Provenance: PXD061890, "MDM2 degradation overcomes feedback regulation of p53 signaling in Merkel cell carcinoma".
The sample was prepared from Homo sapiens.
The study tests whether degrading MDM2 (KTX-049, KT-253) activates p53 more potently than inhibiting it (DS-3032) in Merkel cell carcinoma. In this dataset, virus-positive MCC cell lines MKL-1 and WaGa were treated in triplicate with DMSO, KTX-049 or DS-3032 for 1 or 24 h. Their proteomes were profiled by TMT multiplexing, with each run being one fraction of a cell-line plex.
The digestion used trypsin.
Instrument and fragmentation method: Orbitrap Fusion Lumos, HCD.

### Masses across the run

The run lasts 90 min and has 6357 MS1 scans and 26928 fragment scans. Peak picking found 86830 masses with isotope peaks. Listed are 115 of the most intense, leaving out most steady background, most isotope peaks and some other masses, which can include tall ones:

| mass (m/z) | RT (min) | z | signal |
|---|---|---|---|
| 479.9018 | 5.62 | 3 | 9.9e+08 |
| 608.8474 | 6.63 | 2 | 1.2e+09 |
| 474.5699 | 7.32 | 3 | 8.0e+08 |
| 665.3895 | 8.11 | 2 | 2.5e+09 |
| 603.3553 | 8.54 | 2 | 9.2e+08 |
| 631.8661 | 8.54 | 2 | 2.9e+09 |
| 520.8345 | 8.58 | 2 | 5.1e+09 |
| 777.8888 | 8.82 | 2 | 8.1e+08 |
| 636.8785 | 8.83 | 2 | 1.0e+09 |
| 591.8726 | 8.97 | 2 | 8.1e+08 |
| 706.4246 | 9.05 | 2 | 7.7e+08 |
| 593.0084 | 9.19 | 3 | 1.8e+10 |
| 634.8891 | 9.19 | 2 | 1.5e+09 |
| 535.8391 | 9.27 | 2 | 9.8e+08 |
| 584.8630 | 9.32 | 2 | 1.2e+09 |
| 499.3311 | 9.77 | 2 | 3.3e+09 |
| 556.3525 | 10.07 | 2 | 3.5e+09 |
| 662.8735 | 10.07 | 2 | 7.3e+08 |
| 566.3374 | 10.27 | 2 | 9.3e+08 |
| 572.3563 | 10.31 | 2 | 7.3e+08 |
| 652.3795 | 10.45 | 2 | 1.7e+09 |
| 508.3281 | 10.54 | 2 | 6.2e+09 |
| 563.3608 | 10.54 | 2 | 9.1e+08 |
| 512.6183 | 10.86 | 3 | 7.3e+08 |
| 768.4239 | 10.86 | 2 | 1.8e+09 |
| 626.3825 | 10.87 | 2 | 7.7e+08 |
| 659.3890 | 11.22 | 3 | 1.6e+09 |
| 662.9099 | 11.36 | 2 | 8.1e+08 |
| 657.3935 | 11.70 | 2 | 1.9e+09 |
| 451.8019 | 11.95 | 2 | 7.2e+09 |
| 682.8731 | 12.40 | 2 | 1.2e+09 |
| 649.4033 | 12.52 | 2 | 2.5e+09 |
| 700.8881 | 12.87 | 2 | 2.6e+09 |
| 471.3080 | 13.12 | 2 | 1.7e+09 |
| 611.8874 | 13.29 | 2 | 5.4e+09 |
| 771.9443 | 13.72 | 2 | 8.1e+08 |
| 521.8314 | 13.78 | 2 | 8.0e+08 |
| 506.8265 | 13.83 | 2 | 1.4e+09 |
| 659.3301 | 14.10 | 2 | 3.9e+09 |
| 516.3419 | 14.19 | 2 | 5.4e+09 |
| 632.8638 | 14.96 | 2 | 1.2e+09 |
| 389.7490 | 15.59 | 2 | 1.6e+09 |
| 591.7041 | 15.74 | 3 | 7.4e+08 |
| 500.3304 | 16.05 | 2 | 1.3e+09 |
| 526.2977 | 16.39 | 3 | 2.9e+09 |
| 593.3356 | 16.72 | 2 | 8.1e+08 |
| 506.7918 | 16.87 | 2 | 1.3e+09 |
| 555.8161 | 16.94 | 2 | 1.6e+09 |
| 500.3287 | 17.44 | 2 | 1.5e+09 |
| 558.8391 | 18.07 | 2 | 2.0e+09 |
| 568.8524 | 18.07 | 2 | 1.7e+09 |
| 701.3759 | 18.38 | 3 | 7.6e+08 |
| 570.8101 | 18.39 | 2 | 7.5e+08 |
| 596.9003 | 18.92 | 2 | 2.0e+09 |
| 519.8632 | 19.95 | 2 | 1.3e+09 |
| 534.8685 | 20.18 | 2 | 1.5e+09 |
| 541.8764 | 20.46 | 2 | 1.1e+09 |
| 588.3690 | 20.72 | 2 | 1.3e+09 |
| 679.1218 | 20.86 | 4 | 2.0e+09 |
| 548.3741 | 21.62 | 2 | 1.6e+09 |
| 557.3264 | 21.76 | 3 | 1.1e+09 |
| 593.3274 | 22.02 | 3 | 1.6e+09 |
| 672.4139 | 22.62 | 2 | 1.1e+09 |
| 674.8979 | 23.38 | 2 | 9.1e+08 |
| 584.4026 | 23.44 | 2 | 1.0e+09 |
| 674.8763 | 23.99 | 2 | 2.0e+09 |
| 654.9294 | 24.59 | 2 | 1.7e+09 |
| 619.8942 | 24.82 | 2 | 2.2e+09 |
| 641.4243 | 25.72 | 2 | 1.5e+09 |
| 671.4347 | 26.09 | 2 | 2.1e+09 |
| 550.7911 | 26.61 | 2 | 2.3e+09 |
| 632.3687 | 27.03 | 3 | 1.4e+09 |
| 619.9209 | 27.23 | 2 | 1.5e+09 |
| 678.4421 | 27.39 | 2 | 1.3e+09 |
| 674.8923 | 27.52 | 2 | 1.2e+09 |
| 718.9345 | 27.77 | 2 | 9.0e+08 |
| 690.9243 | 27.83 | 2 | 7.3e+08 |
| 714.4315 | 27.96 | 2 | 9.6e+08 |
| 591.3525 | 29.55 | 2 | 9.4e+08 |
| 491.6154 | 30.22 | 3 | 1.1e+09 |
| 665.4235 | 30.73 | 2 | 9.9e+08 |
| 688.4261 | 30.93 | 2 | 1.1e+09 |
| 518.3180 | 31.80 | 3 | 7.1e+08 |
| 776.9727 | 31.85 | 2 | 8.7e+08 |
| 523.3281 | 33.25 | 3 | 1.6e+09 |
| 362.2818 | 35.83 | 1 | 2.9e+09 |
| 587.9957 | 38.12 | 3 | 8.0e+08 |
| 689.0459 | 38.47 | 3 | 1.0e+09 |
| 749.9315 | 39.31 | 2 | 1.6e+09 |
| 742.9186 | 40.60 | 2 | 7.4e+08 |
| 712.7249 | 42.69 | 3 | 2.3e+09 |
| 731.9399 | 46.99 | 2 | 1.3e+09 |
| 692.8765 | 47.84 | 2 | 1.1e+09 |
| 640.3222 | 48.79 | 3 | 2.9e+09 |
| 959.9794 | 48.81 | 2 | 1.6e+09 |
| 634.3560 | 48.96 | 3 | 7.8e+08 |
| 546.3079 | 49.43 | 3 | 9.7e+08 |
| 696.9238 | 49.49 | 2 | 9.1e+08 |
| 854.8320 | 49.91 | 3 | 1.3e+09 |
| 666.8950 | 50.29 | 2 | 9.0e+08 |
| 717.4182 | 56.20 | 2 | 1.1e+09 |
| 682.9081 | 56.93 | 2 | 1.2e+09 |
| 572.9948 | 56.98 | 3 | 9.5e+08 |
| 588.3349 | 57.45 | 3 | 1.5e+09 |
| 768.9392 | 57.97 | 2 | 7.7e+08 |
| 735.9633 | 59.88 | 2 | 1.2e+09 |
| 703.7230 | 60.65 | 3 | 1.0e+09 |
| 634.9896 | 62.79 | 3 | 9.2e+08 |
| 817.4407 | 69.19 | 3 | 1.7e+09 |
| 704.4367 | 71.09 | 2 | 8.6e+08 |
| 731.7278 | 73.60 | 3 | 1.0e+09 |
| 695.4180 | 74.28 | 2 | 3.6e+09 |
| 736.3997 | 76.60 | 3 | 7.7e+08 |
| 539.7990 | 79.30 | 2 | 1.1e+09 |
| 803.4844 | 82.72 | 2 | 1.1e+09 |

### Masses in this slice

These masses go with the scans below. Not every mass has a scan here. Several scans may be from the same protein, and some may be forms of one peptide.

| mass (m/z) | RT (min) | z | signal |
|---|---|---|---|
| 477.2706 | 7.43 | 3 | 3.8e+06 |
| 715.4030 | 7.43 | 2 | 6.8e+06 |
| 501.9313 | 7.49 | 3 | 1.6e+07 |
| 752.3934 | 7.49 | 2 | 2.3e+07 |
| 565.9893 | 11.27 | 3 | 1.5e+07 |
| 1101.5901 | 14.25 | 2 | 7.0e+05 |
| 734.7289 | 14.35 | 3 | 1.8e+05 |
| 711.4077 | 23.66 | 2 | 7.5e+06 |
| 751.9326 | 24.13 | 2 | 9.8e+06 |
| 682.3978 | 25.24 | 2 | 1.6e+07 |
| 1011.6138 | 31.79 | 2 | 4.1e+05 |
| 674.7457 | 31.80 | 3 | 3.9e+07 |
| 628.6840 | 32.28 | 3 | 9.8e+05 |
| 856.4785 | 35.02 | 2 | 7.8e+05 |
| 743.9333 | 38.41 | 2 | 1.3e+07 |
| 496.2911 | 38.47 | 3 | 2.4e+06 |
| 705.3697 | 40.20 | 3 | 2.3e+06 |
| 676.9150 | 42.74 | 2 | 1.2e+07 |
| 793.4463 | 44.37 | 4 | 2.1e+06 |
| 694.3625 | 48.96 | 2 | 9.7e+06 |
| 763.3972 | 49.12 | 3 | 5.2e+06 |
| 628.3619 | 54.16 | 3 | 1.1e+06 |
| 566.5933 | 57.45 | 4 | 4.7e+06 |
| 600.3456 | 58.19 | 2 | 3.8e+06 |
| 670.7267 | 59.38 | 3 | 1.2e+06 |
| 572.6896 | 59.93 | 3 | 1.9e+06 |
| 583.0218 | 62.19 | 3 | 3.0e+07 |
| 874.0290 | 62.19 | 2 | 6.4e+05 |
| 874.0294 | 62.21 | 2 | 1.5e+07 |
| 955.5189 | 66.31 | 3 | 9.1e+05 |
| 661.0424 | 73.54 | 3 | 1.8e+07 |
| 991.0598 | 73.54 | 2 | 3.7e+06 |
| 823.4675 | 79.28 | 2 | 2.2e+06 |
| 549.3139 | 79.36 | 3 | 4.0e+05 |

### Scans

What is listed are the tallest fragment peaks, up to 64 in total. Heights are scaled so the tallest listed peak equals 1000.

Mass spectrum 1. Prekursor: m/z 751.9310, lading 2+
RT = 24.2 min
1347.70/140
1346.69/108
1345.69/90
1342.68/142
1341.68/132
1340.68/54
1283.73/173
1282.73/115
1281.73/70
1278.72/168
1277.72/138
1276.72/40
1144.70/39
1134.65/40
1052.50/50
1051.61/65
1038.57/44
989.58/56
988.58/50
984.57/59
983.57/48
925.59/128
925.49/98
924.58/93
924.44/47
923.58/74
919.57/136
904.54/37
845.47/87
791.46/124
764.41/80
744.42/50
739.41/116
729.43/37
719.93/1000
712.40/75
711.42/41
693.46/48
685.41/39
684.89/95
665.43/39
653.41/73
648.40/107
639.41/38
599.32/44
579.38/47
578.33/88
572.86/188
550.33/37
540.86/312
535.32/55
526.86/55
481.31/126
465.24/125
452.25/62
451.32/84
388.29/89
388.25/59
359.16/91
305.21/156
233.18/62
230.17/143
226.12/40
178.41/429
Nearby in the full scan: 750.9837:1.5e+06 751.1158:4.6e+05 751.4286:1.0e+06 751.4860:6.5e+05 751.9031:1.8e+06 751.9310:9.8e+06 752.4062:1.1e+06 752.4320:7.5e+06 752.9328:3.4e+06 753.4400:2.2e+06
Proposed sequence: [TMTpro]-M[Oxidation]FLK[TMTpro]PQD
Estimated probability: 0.90
Next best: nothing close
From: M-phase phosphoprotein 6 (MPHOSPH6, Q99547)
Fragment matches: y3 at 359.16 | y4 at 791.46 | y5 at 904.54 | y6 at 1051.61 | b1 at 452.25 | b2 at 599.32 | b3 at 712.40 | b4 at 1144.70 | b4^2 at 572.86 | b6^2 at 685.41 | b2-64 at 535.32 | b3-64 at 648.40 | precursor-64^2 at 719.93 | intact tag at 305.21

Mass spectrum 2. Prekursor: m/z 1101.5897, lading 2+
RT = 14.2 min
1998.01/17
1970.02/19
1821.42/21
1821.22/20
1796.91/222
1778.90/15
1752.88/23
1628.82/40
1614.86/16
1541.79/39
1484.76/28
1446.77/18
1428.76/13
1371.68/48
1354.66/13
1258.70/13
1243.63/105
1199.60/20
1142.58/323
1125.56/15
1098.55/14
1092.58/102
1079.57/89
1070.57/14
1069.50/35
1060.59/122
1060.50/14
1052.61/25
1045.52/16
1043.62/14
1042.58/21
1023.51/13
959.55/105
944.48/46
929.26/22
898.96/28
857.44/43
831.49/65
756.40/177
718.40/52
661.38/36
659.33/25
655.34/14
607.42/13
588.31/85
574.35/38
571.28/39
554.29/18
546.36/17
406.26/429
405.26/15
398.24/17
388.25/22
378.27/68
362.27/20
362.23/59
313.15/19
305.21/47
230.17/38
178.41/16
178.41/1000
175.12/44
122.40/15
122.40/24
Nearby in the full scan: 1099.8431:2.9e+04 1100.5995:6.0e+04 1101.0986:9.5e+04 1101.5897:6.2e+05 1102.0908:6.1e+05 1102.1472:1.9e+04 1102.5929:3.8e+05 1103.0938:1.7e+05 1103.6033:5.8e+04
Proposed sequence: [TMTpro]-TPASGLQTPTSTPAPGSATR
Estimated probability: 0.99
Next best: nothing close
From: Splicing factor ESS-2 homolog (ESS2, Q96DF8)
Fragment matches: y1 at 175.12 | y6 at 588.31 | y8 at 756.40 | y9 at 857.44 | y10 at 944.48 | y11 at 1045.52 | y12 at 1142.58 | y13 at 1243.63 | y14 at 1371.68 | y15 at 1484.76 | y16 at 1541.79 | y17 at 1628.82 | y19 at 1796.91 | y19^2 at 898.96 | b1 at 406.26 | b3 at 574.35 | b4 at 661.38 | b5 at 718.40 | b6 at 831.49 | b7 at 959.55 | b8 at 1060.59 | b10 at 1258.70 | b12 at 1446.77 | b14 at 1614.86 | y6-17 at 571.28 | y14-17 at 1354.66 | y19-18 at 1778.90 | b8-18 at 1042.58 | b12-18 at 1428.76 | a1 at 378.27 | a3 at 546.36 | precursor-18^2 at 1092.58 | internal PASG at 313.15 | internal PASGLQ at 554.29 | intact tag at 305.21

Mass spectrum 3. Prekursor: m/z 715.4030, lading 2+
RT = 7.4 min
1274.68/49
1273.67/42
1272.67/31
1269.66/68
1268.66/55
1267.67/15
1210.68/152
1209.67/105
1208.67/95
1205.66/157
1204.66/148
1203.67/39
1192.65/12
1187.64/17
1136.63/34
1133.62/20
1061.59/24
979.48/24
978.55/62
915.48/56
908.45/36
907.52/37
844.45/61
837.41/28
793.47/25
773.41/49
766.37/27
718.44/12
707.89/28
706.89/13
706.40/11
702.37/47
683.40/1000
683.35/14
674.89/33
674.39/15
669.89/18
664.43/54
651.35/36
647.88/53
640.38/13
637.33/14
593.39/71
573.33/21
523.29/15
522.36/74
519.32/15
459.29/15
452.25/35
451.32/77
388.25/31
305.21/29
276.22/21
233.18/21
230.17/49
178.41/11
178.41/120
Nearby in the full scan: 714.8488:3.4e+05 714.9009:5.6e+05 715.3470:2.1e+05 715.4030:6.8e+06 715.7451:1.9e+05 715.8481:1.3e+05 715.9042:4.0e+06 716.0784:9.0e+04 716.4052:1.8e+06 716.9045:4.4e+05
Proposed sequence: [TMTpro]-M[Oxidation]ANEAAAK[TMTpro]
Estimated probability: 0.99
Next best: nothing close
From: Splicing factor ESS-2 homolog (ESS2, Q96DF8)
Fragment matches: y1 at 451.32 | y2 at 522.36 | y3 at 593.39 | y4 at 664.43 | y5 at 793.47 | y6 at 907.52 | y7 at 978.55 | b1 at 452.25 | b2 at 523.29 | b3 at 637.33 | b4 at 766.37 | b5 at 837.41 | b6 at 908.45 | b7 at 979.48 | b2-64 at 459.29 | b3-64 at 573.33 | b4-64 at 702.37 | b5-64 at 773.41 | b6-64 at 844.45 | b7-64 at 915.48 | precursor-64^2 at 683.40 | precursor-18^2 at 706.40 | precursor-17^2 at 706.89 | intact tag at 305.21

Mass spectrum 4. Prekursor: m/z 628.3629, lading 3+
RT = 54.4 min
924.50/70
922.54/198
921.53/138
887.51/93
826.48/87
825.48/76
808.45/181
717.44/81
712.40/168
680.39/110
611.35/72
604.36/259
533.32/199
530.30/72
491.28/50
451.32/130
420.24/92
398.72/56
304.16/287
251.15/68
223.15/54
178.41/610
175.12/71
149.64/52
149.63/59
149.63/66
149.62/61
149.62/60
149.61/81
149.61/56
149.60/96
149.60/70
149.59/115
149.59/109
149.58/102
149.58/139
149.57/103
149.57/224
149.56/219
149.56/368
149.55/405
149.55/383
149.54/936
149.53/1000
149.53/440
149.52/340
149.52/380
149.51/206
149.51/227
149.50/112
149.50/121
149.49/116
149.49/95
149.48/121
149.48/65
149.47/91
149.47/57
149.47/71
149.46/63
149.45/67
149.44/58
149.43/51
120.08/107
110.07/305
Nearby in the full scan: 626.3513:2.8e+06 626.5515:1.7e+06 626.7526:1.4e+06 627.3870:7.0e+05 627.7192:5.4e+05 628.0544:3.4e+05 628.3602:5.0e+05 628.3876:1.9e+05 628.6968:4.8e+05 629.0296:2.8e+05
Proposed sequence: [TMTpro]-DIFQLHLTC[Carbamidomethyl]K[TMTpro]
Estimated probability: 0.90
Next best: nothing close
From: Phosphatidylinositol-3,5-bisphosphate 3-phosphatase MTMR3 (MTMR3, Q13615)
Fragment matches: y1 at 451.32 | y2 at 611.35 | y3 at 712.40 | y4 at 825.48 | b1 at 420.24 | b2 at 533.32 | b3 at 680.39 | b4 at 808.45 | b5 at 921.53 | imm. H at 110.07 | imm. F at 120.08

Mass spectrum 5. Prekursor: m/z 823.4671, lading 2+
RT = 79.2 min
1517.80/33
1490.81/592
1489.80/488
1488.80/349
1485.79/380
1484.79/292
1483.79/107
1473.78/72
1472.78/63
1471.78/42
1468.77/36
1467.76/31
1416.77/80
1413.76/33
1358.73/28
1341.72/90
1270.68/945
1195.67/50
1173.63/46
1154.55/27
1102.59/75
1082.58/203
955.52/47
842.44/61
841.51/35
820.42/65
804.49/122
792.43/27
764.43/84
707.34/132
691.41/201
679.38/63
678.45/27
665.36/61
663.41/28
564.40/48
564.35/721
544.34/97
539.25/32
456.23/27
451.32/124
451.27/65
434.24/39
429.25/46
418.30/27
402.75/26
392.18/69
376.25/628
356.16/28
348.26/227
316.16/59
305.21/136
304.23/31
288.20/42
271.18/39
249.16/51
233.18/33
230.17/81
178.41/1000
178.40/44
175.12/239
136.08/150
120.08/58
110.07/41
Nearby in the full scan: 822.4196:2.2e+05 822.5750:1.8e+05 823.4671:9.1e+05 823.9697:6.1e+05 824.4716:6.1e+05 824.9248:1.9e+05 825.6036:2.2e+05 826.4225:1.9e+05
Proposed sequence: [TMTpro]-APAFLYDIYLR
Estimated probability: 0.99
Next best: nothing close
From: Fatty acyl-CoA reductase 1 (FAR1, Q8WVX9)
Fragment matches: y1 at 175.12 | y2 at 288.20 | y3 at 451.27 | y4 at 564.35 | y5 at 679.38 | y6 at 842.44 | y7 at 955.52 | y8 at 1102.59 | y9 at 1173.63 | y10 at 1270.68 | b1 at 376.25 | b3 at 544.34 | b4 at 691.41 | b5 at 804.49 | b7 at 1082.58 | b8 at 1195.67 | b9 at 1358.73 | y2-17 at 271.18 | y3-17 at 434.24 | a1 at 348.26 | a4 at 663.41 | internal PAF at 316.16 | internal LYD at 392.18 | internal PAFL at 429.25 | internal FLYD at 539.25 | internal PAFLYD at 707.34 | imm. F at 120.08 | imm. Y at 136.08 | intact tag at 305.21

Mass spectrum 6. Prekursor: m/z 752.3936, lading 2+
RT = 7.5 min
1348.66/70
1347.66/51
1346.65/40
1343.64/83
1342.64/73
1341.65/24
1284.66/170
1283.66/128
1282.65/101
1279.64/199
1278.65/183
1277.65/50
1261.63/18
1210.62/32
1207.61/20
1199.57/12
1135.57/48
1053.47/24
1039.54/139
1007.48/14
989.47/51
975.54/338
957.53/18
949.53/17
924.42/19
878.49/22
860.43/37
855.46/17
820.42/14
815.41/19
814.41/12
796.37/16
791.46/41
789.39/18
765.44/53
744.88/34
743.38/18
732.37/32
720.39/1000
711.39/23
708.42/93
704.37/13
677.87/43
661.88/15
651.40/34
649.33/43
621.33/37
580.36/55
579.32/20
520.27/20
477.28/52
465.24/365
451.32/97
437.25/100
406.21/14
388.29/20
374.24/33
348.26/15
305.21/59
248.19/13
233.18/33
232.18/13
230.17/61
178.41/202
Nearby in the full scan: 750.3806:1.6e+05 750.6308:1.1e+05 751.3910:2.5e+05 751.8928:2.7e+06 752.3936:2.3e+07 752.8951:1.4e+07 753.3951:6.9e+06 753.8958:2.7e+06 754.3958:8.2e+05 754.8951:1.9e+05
Proposed sequence: [TMTpro]-C[Carbamidomethyl]PSM[Oxidation]GAEK[TMTpro]
Estimated probability: 0.99
Next best: nothing close
From: Glycylpeptide N-tetradecanoyltransferase 1 (NMT1, P30419)
Fragment matches: y1 at 451.32 | y2 at 580.36 | y3 at 651.40 | y4 at 708.42 | y5 at 855.46 | y7 at 1039.54 | y7^2 at 520.27 | b1 at 465.24 | b3 at 649.33 | b4 at 796.37 | b6 at 924.42 | b7 at 1053.47 | y5-64 at 791.46 | y6-64 at 878.49 | y7-64 at 975.54 | b4-64 at 732.37 | b5-64 at 789.39 | b6-64 at 860.43 | b7-64 at 989.47 | a1 at 437.25 | a3 at 621.33 | precursor-64^2 at 720.39 | precursor-18^2 at 743.38 | intact tag at 305.21

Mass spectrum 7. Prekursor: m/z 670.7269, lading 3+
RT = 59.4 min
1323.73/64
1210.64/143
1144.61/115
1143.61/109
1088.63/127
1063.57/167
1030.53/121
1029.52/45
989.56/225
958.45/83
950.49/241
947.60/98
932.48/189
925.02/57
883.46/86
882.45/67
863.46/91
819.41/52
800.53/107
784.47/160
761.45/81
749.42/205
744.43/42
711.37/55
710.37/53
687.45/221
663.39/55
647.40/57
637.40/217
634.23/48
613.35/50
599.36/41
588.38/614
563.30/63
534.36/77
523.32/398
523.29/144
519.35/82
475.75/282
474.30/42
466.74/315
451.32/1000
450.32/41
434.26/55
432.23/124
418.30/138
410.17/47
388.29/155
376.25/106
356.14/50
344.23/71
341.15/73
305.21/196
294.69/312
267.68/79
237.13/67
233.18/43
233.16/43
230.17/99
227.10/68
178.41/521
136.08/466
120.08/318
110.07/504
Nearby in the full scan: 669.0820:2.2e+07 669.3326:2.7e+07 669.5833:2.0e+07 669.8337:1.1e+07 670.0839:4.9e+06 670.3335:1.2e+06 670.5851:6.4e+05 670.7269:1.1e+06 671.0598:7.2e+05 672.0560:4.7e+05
Proposed sequence: [TMTpro]-AFPENSLFLVHK[TMTpro]
Estimated probability: 0.99
Next best: nothing close
From: Zinc finger protein 37A (ZNF37A, P17032)
Fragment matches: y1 at 451.32 | y2 at 588.38 | y2^2 at 294.69 | y3 at 687.45 | y3^2 at 344.23 | y4 at 800.53 | y5 at 947.60 | y5^2 at 474.30 | y10^2 at 744.43 | b1 at 376.25 | b2 at 523.32 | b4 at 749.42 | b5 at 863.46 | b6 at 950.49 | b7 at 1063.57 | b8 at 1210.64 | b9 at 1323.73 | b6-18 at 932.48 | internal PE at 227.10 | internal VH at 237.13 | internal PEN at 341.15 | imm. H at 110.07 | imm. F at 120.08 | intact tag at 305.21

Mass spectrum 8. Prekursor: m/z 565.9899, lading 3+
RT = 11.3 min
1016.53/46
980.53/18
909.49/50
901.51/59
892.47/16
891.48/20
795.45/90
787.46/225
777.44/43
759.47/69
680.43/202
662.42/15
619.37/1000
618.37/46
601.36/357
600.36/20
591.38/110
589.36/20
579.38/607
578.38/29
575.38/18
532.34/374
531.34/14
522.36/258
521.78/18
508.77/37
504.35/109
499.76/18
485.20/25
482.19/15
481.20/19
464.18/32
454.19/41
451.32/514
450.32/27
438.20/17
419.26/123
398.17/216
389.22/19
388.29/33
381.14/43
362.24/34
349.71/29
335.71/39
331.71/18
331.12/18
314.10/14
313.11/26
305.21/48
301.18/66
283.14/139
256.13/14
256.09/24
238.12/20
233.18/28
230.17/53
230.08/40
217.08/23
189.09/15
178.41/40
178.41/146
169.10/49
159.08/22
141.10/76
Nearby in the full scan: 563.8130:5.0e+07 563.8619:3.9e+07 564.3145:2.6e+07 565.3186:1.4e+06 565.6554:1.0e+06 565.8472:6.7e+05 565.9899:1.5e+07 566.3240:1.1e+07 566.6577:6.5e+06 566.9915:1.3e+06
Proposed sequence: [TMTpro]-GGLSPANDTGAK[TMTpro]
Estimated probability: 0.99
Next best: nothing close
From: Glycylpeptide N-tetradecanoyltransferase 1 (NMT1, P30419)
Fragment matches: y1 at 451.32 | y2 at 522.36 | y3 at 579.38 | y4 at 680.43 | y5 at 795.45 | y6 at 909.49 | y7 at 980.53 | b1 at 362.24 | b2 at 419.26 | b3 at 532.34 | b4 at 619.37 | b6 at 787.46 | b7 at 901.51 | b8 at 1016.53 | y4-18 at 662.42 | y4-18^2 at 331.71 | y5-18 at 777.44 | y5-18^2 at 389.22 | y6-18 at 891.48 | y6-17 at 892.47 | b4-18 at 601.36 | a3 at 504.35 | a4 at 591.38 | a6 at 759.47 | internal PA-28 at 141.10 | internal TG at 159.08 | internal PA at 169.10 | internal DT-28 at 189.09 | internal DT at 217.08 | internal ND at 230.08 | internal SPA-18 at 238.12 | internal SPA at 256.13 | internal PAN at 283.14 | internal NDT-18 at 313.11 | internal NDT at 331.12 | internal PAND at 398.17 | intact tag at 305.21

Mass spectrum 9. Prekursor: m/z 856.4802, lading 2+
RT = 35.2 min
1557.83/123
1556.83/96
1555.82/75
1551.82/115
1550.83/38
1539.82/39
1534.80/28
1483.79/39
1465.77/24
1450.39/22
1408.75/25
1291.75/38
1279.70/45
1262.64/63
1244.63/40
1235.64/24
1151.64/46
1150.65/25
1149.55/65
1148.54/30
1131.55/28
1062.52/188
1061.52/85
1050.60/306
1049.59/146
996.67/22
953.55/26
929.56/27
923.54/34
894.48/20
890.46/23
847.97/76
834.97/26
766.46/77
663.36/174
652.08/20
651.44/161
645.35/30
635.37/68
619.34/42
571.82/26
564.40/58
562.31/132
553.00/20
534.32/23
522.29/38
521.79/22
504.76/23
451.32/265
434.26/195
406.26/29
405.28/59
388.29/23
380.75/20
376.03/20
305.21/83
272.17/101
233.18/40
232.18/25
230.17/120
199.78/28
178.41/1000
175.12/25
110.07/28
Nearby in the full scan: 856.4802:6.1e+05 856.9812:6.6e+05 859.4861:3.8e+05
Proposed sequence: [TMTpro]-EQTPWDSIK[TMTpro]
Estimated probability: 0.99
Next best: nothing close
From: Endoplasmic reticulum metallopeptidase 1 (ERMP1, Q7Z2K6)
Fragment matches: y1 at 451.32 | y2 at 564.40 | y3 at 651.44 | y4 at 766.46 | y6 at 1049.59 | y7 at 1150.65 | b1 at 434.26 | b2 at 562.31 | b3 at 663.36 | b6 at 1061.52 | b7 at 1148.54 | b3-18 at 645.35 | a1 at 406.26 | a2 at 534.32 | a3 at 635.37 | intact tag at 305.21

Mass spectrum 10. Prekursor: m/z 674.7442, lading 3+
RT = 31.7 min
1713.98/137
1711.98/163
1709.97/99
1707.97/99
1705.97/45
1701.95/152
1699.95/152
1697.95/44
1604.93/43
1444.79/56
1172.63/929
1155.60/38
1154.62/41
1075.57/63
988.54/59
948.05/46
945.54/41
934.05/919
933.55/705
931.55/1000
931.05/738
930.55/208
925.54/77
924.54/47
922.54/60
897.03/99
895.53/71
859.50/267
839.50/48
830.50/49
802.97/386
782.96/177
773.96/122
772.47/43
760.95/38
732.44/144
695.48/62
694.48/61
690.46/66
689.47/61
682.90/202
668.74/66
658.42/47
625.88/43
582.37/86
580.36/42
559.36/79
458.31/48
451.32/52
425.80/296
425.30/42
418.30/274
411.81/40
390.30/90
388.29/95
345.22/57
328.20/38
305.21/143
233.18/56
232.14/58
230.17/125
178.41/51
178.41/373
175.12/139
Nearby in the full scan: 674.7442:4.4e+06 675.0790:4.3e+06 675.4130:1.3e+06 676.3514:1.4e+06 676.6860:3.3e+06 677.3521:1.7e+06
Proposed sequence: [TMTpro]-IK[TMTpro]PSESNVTILGR
Estimated probability: 0.99
Next best: nothing close
From: Polycomb protein EED (EED, O75530)
Fragment matches: y1 at 175.12 | y2 at 232.14 | y3 at 345.22 | y4 at 458.31 | y5 at 559.36 | y6 at 658.42 | y7 at 772.47 | y8 at 859.50 | y9 at 988.54 | y10 at 1075.57 | y11 at 1172.63 | y12 at 1604.93 | y12^2 at 802.97 | b1 at 418.30 | b2^2 at 425.80 | b5^2 at 582.37 | b6^2 at 625.88 | b7^2 at 682.90 | b8^2 at 732.44 | b9^2 at 782.96 | b10^2 at 839.50 | y3-17 at 328.20 | y11-18 at 1154.62 | y11-17 at 1155.60 | b9-18^2 at 773.96 | b10-18^2 at 830.50 | a1 at 390.30 | precursor-18^3 at 668.74 | intact tag at 305.21

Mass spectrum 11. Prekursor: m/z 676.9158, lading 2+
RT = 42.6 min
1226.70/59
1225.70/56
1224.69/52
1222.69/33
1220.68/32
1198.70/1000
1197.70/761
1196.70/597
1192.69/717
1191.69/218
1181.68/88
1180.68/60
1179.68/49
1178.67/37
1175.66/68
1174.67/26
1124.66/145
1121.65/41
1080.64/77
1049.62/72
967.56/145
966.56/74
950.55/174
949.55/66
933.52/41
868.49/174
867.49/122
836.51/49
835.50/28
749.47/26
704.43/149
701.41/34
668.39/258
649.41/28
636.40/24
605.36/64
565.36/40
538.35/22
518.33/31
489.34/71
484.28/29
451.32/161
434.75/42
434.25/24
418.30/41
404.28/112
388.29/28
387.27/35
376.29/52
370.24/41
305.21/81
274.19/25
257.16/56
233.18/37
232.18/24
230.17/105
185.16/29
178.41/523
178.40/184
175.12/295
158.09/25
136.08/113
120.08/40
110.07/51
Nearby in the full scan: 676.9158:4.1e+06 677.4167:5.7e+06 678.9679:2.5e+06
Proposed sequence: [TMTpro]-VNSVYVLVR
Estimated probability: 0.99
Next best: nothing close
From: Fatty acyl-CoA reductase 1 (FAR1, Q8WVX9)
Fragment matches: y1 at 175.12 | y2 at 274.19 | y3 at 387.27 | y5 at 649.41 | y7 at 835.50 | y8 at 949.55 | b1 at 404.28 | b2 at 518.33 | b3 at 605.36 | b4 at 704.43 | b5 at 867.49 | b6 at 966.56 | y1-17 at 158.09 | y2-17 at 257.16 | y3-17 at 370.24 | a1 at 376.29 | imm. Y at 136.08 | intact tag at 305.21

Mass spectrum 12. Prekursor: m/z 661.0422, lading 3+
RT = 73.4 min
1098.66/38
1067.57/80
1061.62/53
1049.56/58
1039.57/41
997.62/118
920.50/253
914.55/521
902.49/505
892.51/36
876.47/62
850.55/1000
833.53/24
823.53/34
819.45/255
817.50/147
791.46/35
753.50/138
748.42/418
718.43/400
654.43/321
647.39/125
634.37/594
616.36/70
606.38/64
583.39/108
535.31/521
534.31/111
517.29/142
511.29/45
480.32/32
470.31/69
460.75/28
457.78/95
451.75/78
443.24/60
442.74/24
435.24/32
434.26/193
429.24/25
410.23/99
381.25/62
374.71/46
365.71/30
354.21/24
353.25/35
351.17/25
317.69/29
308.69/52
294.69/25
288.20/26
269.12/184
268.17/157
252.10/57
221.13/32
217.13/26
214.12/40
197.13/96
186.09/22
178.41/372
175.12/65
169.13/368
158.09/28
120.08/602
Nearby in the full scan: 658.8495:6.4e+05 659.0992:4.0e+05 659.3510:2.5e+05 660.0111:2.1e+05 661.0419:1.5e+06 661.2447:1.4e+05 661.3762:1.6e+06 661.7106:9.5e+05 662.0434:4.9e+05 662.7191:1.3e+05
Proposed sequence: [TMTpro]-ETVNATFPVAIVM[Oxidation]LR
Estimated probability: 0.99
Next best: nothing close
From: Deoxyribose-phosphate aldolase (DERA, Q9Y315)
Fragment matches: y1 at 175.12 | y2 at 288.20 | y3 at 435.24 | y4 at 534.31 | y5 at 647.39 | y6 at 718.43 | y7 at 817.50 | y8 at 914.55 | y8^2 at 457.78 | y9 at 1061.62 | b1 at 434.26 | b2 at 535.31 | b3 at 634.37 | b4 at 748.42 | b5 at 819.45 | b6 at 920.50 | b7 at 1067.57 | y1-17 at 158.09 | y4-64 at 470.31 | y5-64 at 583.39 | y6-64 at 654.43 | y7-64 at 753.50 | y8-64 at 850.55 | y9-64 at 997.62 | y10-64 at 1098.66 | b2-18 at 517.29 | b3-18 at 616.36 | b6-18 at 902.49 | b7-18 at 1049.56 | a3 at 606.38 | a5 at 791.46 | a6 at 892.51 | a7 at 1039.57 | internal PV-28 at 169.13 | internal NA at 186.09 | internal PV at 197.13 | internal VN at 214.12 | internal PVA at 268.17 | internal PVAI at 381.25 | internal PVAIV at 480.32 | imm. F at 120.08

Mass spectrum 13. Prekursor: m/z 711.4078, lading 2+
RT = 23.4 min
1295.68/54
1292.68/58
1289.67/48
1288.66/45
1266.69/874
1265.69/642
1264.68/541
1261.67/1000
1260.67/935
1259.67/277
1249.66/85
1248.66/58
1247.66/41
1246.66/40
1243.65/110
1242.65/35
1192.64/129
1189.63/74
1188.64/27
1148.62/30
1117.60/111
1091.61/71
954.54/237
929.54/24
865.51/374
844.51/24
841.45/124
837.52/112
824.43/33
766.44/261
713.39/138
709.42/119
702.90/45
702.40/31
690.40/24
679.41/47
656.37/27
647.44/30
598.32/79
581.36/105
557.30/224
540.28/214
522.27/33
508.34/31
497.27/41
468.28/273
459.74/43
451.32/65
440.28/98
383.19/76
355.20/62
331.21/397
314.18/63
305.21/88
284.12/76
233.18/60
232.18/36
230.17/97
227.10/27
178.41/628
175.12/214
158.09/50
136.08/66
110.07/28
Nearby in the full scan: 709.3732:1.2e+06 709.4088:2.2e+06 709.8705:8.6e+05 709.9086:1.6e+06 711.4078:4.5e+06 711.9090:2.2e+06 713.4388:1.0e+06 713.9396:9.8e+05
Proposed sequence: [TMTpro]-YLQGVPEGVR
Estimated probability: 0.99
Next best: nothing close
From: Iron-sulfur cluster assembly factor IBA57, mitochondrial (IBA57, Q5T440)
Fragment matches: y1 at 175.12 | y3 at 331.21 | y5 at 557.30 | y6 at 656.37 | y7 at 713.39 | y8 at 841.45 | y9 at 954.54 | b1 at 468.28 | b2 at 581.36 | b3 at 709.42 | b4 at 766.44 | b5 at 865.51 | b7 at 1091.61 | b8 at 1148.62 | y1-17 at 158.09 | y3-17 at 314.18 | y5-17 at 540.28 | y8-17 at 824.43 | a1 at 440.28 | a5 at 837.52 | precursor-18^2 at 702.40 | precursor-17^2 at 702.90 | internal PEG at 284.12 | internal GVPE at 383.19 | imm. Y at 136.08 | intact tag at 305.21

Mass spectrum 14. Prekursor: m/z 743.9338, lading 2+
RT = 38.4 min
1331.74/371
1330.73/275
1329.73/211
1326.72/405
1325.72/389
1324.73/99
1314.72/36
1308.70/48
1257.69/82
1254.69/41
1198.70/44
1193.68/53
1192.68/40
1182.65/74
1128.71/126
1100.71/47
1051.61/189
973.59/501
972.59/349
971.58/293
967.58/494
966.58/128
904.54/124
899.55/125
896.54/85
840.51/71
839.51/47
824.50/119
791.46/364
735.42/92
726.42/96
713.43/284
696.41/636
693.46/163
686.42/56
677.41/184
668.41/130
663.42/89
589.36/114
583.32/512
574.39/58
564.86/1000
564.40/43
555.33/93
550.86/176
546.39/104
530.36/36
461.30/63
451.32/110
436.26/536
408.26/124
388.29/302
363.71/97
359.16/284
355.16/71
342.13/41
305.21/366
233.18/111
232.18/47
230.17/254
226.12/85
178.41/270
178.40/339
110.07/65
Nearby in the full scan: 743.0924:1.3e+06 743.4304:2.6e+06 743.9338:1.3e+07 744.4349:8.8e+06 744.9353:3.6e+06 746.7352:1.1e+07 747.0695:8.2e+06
Against scan 1, the neutral mass is about 15.99 Da lighter. Shared peaks include that scan's y3, y4, y5 and y6. Moved by the same mass, divided by the ion's charge: that scan's b1 to 436.26, b2 to 583.32, b3 to 696.41, b4 to 1128.71, b4^2 to 564.86.
Proposed sequence: [TMTpro]-MFLK[TMTpro]PQD
Estimated probability: 0.98
Next best: nothing close
From: M-phase phosphoprotein 6 (MPHOSPH6, Q99547)
Fragment matches: y3 at 359.16 | y4 at 791.46 | y5 at 904.54 | y6 at 1051.61 | b1 at 436.26 | b2 at 583.32 | b3 at 696.41 | b4 at 1128.71 | b4^2 at 564.86 | b6^2 at 677.41 | y3-17 at 342.13 | a1 at 408.26 | a2 at 555.33 | a3 at 668.41 | a4 at 1100.71 | precursor-17^2 at 735.42 | internal FLK[TMTpro] at 693.46 | intact tag at 305.21

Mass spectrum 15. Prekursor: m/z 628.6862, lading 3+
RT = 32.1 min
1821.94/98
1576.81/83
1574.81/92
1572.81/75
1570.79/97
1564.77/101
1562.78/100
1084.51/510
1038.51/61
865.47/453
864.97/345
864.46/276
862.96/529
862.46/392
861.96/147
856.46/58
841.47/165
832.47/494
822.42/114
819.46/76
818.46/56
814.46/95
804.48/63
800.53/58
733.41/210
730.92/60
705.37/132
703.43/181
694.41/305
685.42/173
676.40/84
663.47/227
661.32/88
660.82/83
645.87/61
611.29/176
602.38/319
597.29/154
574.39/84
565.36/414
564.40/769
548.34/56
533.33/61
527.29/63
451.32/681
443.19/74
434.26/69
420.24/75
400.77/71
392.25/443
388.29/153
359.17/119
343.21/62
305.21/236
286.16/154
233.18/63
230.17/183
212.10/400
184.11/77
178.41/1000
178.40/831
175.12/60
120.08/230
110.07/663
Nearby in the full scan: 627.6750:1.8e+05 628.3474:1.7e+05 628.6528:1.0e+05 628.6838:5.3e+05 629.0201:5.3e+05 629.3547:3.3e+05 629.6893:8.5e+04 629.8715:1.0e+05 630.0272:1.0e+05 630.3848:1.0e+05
Proposed sequence: [TMTpro]-SPLTEPNFENK[TMTpro]
Estimated probability: 0.98
Next best: nothing close
From: E3 ubiquitin-protein ligase MARCHF8 (MARCHF8, Q5T0T0)
Fragment matches: y1 at 451.32 | y2 at 565.36 | y3 at 694.41 | y4 at 841.47 | b1 at 392.25 | b3 at 602.38 | b4 at 703.43 | b5 at 832.47 | y2-17 at 548.34 | y3-18 at 676.40 | b4-18 at 685.42 | b5-18 at 814.46 | a3 at 574.39 | a5 at 804.48 | internal PNF at 359.17 | imm. F at 120.08 | intact tag at 305.21

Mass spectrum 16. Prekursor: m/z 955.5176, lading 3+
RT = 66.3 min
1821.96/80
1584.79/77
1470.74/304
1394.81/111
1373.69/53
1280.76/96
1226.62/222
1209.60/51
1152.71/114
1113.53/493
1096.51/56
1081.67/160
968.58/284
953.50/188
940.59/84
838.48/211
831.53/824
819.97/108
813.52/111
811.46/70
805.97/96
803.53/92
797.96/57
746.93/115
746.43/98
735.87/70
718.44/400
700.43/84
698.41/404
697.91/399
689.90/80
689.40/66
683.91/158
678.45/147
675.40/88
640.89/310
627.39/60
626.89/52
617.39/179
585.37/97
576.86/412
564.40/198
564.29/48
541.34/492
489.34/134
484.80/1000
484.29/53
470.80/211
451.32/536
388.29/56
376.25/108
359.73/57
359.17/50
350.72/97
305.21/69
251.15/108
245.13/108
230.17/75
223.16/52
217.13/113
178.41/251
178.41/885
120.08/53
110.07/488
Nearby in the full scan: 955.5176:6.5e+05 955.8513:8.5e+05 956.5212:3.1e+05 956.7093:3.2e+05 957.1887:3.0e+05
Proposed sequence: [TMTpro]-AIQTLHLAQNPFIC[Carbamidomethyl]DC[Carbamidomethyl]NLK[TMTpro]
Estimated probability: 0.99
Next best: nothing close
From: Slit homolog 1 protein (SLIT1, O75093)
Fragment matches: y1 at 451.32 | y2 at 564.40 | y3 at 678.45 | y4 at 838.48 | y5 at 953.50 | y6 at 1113.53 | y7 at 1226.62 | y8 at 1373.69 | y9 at 1470.74 | y9^2 at 735.87 | y10 at 1584.79 | b1 at 376.25 | b2 at 489.34 | b3 at 617.39 | b4 at 718.44 | b5 at 831.53 | b6 at 968.58 | b6^2 at 484.80 | b7 at 1081.67 | b7^2 at 541.34 | b8 at 1152.71 | b8^2 at 576.86 | b9 at 1280.76 | b9^2 at 640.89 | b10 at 1394.81 | b10^2 at 697.91 | b11^2 at 746.43 | b12^2 at 819.97 | y6-17 at 1096.51 | y7-17 at 1209.60 | b4-18 at 700.43 | b5-18 at 813.52 | b10-17^2 at 689.40 | b12-17^2 at 811.46 | a5 at 803.53 | a6 at 940.59 | internal PF-28 at 217.13 | internal LH-28 at 223.16 | internal PF at 245.13 | internal LH at 251.15 | internal NPF at 359.17 | imm. H at 110.07 | imm. F at 120.08 | intact tag at 305.21 | b10-17^2 13C at 689.90 | b10^2 13C at 698.41 | b11^2 13C at 746.93

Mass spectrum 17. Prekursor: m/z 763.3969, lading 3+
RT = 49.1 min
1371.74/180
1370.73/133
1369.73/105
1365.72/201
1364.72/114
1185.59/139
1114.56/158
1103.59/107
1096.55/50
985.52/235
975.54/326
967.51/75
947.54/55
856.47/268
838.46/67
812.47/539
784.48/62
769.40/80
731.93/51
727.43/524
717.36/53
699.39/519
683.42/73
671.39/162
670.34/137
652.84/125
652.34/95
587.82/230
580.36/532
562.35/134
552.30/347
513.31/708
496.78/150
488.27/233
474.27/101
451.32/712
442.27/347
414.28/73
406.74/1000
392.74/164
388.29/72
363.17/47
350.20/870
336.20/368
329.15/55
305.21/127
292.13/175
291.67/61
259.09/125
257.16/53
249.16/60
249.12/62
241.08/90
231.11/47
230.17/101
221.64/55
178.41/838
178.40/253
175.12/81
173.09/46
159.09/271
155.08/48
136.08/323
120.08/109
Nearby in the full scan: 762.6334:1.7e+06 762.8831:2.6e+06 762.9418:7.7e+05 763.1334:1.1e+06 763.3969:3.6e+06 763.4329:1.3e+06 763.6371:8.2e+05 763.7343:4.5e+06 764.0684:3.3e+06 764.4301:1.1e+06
Proposed sequence: [TMTpro]-HAWLYQAEEEFEK[TMTpro]
Estimated probability: 0.99
Next best: nothing close
From: Splicing factor ESS-2 homolog (ESS2, Q96DF8)
Fragment matches: y1 at 451.32 | y2 at 580.36 | y3 at 727.43 | y4 at 856.47 | y5 at 985.52 | y6 at 1114.56 | y7 at 1185.59 | b1 at 442.27 | b1^2 at 221.64 | b2 at 513.31 | b2^2 at 257.16 | b3 at 699.39 | b3^2 at 350.20 | b4 at 812.47 | b4^2 at 406.74 | b5 at 975.54 | b5^2 at 488.27 | b6 at 1103.59 | b6^2 at 552.30 | b7^2 at 587.82 | b8^2 at 652.34 | y2-18 at 562.35 | y4-18 at 838.46 | y5-18 at 967.51 | y6-18 at 1096.55 | a1 at 414.28 | a3 at 671.39 | a4 at 784.48 | a5 at 947.54 | internal EE-18 at 241.08 | internal EE at 259.09 | internal YQ at 292.13 | internal QAE at 329.15 | internal YQA at 363.17 | imm. F at 120.08 | imm. Y at 136.08 | imm. W at 159.09 | intact tag at 305.21 | b8^2 13C at 652.84

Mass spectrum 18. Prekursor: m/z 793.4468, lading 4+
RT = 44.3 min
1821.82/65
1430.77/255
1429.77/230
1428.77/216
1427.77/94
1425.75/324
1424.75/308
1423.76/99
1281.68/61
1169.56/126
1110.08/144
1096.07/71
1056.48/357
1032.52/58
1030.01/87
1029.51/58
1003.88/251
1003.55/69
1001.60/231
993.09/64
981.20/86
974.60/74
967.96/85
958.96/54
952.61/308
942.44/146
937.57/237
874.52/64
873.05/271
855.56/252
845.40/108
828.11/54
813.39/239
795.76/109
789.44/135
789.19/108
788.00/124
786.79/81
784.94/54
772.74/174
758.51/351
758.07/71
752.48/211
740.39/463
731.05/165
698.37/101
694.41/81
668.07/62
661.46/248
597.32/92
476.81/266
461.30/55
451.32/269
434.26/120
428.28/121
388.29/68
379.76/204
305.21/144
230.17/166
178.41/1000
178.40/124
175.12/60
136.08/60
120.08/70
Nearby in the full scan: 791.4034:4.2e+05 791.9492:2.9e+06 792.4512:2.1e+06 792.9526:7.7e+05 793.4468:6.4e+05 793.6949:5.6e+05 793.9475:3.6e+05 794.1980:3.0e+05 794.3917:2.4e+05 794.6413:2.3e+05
Proposed sequence: none found

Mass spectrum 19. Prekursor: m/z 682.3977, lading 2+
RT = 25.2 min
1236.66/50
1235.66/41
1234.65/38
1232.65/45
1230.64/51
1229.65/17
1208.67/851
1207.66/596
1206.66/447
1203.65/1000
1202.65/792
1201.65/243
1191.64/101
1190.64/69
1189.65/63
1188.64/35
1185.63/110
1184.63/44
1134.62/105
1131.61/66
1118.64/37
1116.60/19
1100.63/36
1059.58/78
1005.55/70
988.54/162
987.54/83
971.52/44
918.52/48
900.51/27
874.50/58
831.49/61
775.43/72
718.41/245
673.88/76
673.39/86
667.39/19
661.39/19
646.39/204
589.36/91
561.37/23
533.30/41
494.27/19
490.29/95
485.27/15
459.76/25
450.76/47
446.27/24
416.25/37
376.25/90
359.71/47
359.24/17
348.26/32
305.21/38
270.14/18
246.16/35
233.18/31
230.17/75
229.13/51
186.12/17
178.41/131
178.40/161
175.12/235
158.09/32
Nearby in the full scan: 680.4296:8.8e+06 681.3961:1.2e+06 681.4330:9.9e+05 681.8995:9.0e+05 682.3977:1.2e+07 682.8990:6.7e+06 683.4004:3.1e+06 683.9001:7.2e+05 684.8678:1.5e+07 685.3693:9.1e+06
Proposed sequence: [TMTpro]-ANVELSSLAR
Estimated probability: 0.99
Next best: nothing close
From: Acidic leucine-rich nuclear phosphoprotein 32 family member E (ANP32E, Q9BTT0)
Fragment matches: y1 at 175.12 | y2 at 246.16 | y3 at 359.24 | y4 at 446.27 | y5 at 533.30 | y6 at 646.39 | y7 at 775.43 | y8 at 874.50 | y9 at 988.54 | b1 at 376.25 | b2 at 490.29 | b3 at 589.36 | b4 at 718.41 | b5 at 831.49 | b6 at 918.52 | b7 at 1005.55 | b8 at 1118.64 | y1-17 at 158.09 | y2-17 at 229.13 | y9-17 at 971.52 | b6-18 at 900.51 | b7-18 at 987.54 | b8-18 at 1100.63 | a1 at 348.26 | a3 at 561.37 | precursor-18^2 at 673.39 | precursor-17^2 at 673.88 | intact tag at 305.21

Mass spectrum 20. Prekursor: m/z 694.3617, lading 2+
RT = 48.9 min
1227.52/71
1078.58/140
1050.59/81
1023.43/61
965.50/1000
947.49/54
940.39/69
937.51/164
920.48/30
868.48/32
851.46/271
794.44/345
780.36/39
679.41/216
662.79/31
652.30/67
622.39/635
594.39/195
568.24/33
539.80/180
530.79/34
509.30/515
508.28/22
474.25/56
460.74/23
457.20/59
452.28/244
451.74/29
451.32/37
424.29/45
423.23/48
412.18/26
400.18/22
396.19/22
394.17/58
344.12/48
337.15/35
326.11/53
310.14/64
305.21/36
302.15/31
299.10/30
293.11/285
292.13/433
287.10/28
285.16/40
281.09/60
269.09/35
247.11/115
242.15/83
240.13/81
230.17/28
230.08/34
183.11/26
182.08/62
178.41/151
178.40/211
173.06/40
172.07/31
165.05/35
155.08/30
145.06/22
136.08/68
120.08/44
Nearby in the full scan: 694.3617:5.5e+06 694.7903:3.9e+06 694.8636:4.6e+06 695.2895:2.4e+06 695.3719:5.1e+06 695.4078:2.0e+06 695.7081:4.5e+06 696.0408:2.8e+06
Proposed sequence: [TMTpro]-FGIGDGNLQY
Estimated probability: 0.99
Next best: nothing close
From: Glycylpeptide N-tetradecanoyltransferase 1 (NMT1, P30419) (or a close relative)
Fragment matches: y1 at 182.08 | y2 at 310.14 | b1 at 452.28 | b2 at 509.30 | b3 at 622.39 | b4 at 679.41 | b5 at 794.44 | b6 at 851.46 | b7 at 965.50 | b8 at 1078.58 | y2-18 at 292.13 | y2-17 at 293.11 | b7-18 at 947.49 | a1 at 424.29 | a3 at 594.39 | a7 at 937.51 | a8 at 1050.59 | internal GD-28 at 145.06 | internal GN at 172.07 | internal GD at 173.06 | internal GDG at 230.08 | internal LQ at 242.15 | internal GNL at 285.16 | internal DGN at 287.10 | internal GDGN at 344.12 | internal DGNL at 400.18 | imm. F at 120.08 | imm. Y at 136.08 | intact tag at 305.21

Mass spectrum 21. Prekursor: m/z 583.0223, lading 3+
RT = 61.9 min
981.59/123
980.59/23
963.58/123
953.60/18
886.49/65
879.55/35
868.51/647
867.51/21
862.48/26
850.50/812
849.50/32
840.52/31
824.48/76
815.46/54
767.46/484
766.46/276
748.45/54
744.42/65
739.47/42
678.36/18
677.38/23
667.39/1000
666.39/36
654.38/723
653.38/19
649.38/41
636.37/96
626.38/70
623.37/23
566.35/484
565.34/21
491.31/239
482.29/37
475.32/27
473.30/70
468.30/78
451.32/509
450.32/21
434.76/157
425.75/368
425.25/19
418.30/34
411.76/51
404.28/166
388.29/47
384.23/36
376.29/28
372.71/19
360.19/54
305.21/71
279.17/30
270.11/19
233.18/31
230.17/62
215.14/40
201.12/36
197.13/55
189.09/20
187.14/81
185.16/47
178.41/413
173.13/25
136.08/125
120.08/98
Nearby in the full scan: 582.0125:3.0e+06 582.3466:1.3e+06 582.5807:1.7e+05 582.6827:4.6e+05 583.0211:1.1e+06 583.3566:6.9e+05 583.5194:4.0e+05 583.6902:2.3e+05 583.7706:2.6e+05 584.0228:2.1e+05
Proposed sequence: [TMTpro]-VSYLTLVTDK[TMTpro]
Estimated probability: 0.99
Next best: nothing close
From: Autophagy protein 5 (ATG5, Q9H1Y0)
Fragment matches: y1 at 451.32 | y2 at 566.35 | y3 at 667.39 | y4 at 766.46 | y5 at 879.55 | y6 at 980.59 | b1 at 404.28 | b2 at 491.31 | b3 at 654.38 | b4 at 767.46 | b5 at 868.51 | b6 at 981.59 | y3-18 at 649.38 | y4-18 at 748.45 | b2-18 at 473.30 | b3-18 at 636.37 | b5-18 at 850.50 | b6-18 at 963.58 | a1 at 376.29 | a3 at 626.38 | a4 at 739.47 | a5 at 840.52 | a6 at 953.60 | internal VT-28 at 173.13 | internal LT-28 at 187.14 | internal LT-18 at 197.13 | internal VT at 201.12 | internal LT at 215.14 | imm. Y at 136.08 | intact tag at 305.21

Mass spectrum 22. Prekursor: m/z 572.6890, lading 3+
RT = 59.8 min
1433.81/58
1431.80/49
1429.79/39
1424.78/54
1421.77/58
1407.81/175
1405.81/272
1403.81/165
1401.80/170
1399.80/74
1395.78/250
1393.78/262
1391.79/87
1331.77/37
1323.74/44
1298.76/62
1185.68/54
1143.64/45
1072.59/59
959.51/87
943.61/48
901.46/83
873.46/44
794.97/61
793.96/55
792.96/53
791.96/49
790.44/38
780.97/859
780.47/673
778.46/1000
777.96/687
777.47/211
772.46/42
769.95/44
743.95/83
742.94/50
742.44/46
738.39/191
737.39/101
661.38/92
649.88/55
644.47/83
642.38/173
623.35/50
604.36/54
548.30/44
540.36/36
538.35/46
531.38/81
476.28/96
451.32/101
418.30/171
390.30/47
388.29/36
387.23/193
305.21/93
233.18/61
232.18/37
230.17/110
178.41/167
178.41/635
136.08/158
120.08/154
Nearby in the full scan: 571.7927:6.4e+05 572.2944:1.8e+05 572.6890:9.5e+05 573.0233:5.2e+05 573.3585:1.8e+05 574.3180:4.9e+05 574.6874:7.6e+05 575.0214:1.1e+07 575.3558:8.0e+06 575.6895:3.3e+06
Proposed sequence: unidentified

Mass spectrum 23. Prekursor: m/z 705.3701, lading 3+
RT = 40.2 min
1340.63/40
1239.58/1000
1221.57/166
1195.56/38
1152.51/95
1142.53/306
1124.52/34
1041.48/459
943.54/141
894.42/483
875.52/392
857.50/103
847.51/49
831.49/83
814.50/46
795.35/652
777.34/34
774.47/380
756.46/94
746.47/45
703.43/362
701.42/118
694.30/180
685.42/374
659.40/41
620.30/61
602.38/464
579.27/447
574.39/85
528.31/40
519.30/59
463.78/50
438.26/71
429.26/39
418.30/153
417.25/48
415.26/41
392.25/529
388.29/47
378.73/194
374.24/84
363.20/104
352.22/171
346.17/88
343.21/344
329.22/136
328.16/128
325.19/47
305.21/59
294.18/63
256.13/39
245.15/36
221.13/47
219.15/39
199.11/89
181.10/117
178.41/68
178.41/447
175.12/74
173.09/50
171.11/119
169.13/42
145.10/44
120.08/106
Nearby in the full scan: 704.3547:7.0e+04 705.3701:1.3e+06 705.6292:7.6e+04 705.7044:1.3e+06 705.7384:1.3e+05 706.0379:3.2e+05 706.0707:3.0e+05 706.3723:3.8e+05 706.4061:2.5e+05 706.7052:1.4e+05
Proposed sequence: [TMTpro]-SPLTATPTFVTDSESTR
Estimated probability: 0.99
Next best: nothing close
From: Nuclear receptor subfamily 2 group C member 1 (NR2C1, P13056)
Fragment matches: y1 at 175.12 | y3 at 363.20 | y5 at 579.27 | y6 at 694.30 | y7 at 795.35 | y8 at 894.42 | y9 at 1041.48 | y10 at 1142.53 | y11 at 1239.58 | y11^2 at 620.30 | y12 at 1340.63 | b1 at 392.25 | b3 at 602.38 | b4 at 703.43 | b5 at 774.47 | b6 at 875.52 | y3-17 at 346.17 | y7-18 at 777.34 | y10-18 at 1124.52 | y11-18 at 1221.57 | b4-18 at 685.42 | b5-18 at 756.46 | b6-18 at 857.50 | a3 at 574.39 | a5 at 746.47 | a6 at 847.51 | internal TA-28 at 145.10 | internal TP-28 at 171.11 | internal TA at 173.09 | internal TP-18 at 181.10 | internal TP at 199.11 | imm. F at 120.08 | intact tag at 305.21

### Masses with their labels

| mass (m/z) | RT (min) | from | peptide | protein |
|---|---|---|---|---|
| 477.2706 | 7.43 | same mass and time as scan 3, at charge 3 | [TMTpro]-M[Oxidation]ANEAAAK[TMTpro] | ESS2 |
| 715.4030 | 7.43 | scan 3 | [TMTpro]-M[Oxidation]ANEAAAK[TMTpro] | ESS2 |
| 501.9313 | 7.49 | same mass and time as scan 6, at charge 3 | [TMTpro]-C[Carbamidomethyl]PSM[Oxidation]GAEK[TMTpro] | NMT1 |
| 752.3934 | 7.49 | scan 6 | [TMTpro]-C[Carbamidomethyl]PSM[Oxidation]GAEK[TMTpro] | NMT1 |
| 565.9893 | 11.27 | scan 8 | [TMTpro]-GGLSPANDTGAK[TMTpro] | NMT1 |
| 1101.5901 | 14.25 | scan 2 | [TMTpro]-TPASGLQTPTSTPAPGSATR | ESS2 |
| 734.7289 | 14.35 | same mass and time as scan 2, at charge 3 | [TMTpro]-TPASGLQTPTSTPAPGSATR | ESS2 |
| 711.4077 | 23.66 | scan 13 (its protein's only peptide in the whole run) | [TMTpro]-YLQGVPEGVR | IBA57 (rests on one peptide) |
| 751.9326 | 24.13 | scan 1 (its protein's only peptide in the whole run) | [TMTpro]-M[Oxidation]FLK[TMTpro]PQD | MPHOSPH6 (rests on one peptide) |
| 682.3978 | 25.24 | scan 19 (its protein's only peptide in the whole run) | [TMTpro]-ANVELSSLAR | ANP32E (rests on one peptide) |
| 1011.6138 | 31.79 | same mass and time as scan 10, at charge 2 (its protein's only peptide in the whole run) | [TMTpro]-IK[TMTpro]PSESNVTILGR | EED (rests on one peptide) |
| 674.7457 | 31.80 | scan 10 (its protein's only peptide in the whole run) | [TMTpro]-IK[TMTpro]PSESNVTILGR | EED (rests on one peptide) |
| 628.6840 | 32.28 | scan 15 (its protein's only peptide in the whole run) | [TMTpro]-SPLTEPNFENK[TMTpro] | MARCHF8 (rests on one peptide) |
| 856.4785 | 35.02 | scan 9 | [TMTpro]-EQTPWDSIK[TMTpro] | ERMP1 |
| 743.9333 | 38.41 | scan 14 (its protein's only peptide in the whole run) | [TMTpro]-MFLK[TMTpro]PQD | MPHOSPH6 (rests on one peptide) |
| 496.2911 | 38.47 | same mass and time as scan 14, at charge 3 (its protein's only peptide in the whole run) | [TMTpro]-MFLK[TMTpro]PQD | MPHOSPH6 (rests on one peptide) |
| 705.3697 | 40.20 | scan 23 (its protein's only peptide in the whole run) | [TMTpro]-SPLTATPTFVTDSESTR | NR2C1 (rests on one peptide) |
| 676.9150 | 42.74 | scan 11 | [TMTpro]-VNSVYVLVR | FAR1 |
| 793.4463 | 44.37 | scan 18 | not assigned | - |
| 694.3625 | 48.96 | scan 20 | [TMTpro]-FGIGDGNLQY | NMT1 (or a close relative) |
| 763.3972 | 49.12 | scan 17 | [TMTpro]-HAWLYQAEEEFEK[TMTpro] | ESS2 |
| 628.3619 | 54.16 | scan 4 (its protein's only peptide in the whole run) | [TMTpro]-DIFQLHLTC[Carbamidomethyl]K[TMTpro] | MTMR3 (rests on one peptide) |
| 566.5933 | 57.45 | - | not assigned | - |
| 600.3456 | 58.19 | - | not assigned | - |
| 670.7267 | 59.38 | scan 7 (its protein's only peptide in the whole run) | [TMTpro]-AFPENSLFLVHK[TMTpro] | ZNF37A (rests on one peptide) |
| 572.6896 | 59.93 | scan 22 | not assigned | - |
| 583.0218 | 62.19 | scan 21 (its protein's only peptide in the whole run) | [TMTpro]-VSYLTLVTDK[TMTpro] | ATG5 (rests on one peptide) |
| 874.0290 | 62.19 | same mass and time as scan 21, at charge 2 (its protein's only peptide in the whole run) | [TMTpro]-VSYLTLVTDK[TMTpro] | ATG5 (rests on one peptide) |
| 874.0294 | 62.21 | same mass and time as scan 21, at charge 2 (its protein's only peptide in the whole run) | [TMTpro]-VSYLTLVTDK[TMTpro] | ATG5 (rests on one peptide) |
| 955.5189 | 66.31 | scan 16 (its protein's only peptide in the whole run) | [TMTpro]-AIQTLHLAQNPFIC[Carbamidomethyl]DC[Carbamidomethyl]NLK[TMTpro] | SLIT1 (rests on one peptide) |
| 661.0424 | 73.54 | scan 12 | [TMTpro]-ETVNATFPVAIVM[Oxidation]LR | DERA |
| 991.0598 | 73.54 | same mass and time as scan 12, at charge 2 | [TMTpro]-ETVNATFPVAIVM[Oxidation]LR | DERA |
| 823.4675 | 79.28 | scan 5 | [TMTpro]-APAFLYDIYLR | FAR1 |
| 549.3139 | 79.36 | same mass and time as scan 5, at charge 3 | [TMTpro]-APAFLYDIYLR | FAR1 |

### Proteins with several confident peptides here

- Scans 2, 3 and 17: 3 peptides of Splicing factor ESS-2 homolog (ESS2, Q96DF8). These scans cover residues 178-190, 359-366 and 430-449 of its 476 residues.
- Scans 5 and 11: 2 peptides of Fatty acyl-CoA reductase 1 (FAR1, Q8WVX9). These scans cover residues 37-45 and 359-369 of its 515 residues.
- Scans 6, 8 and 20: 3 peptides of Glycylpeptide N-tetradecanoyltransferase 1 (NMT1, P30419). These scans cover residues 44-55, 467-476 and 483-490 of its 496 residues. 1 of the peptides could also come from a close relative.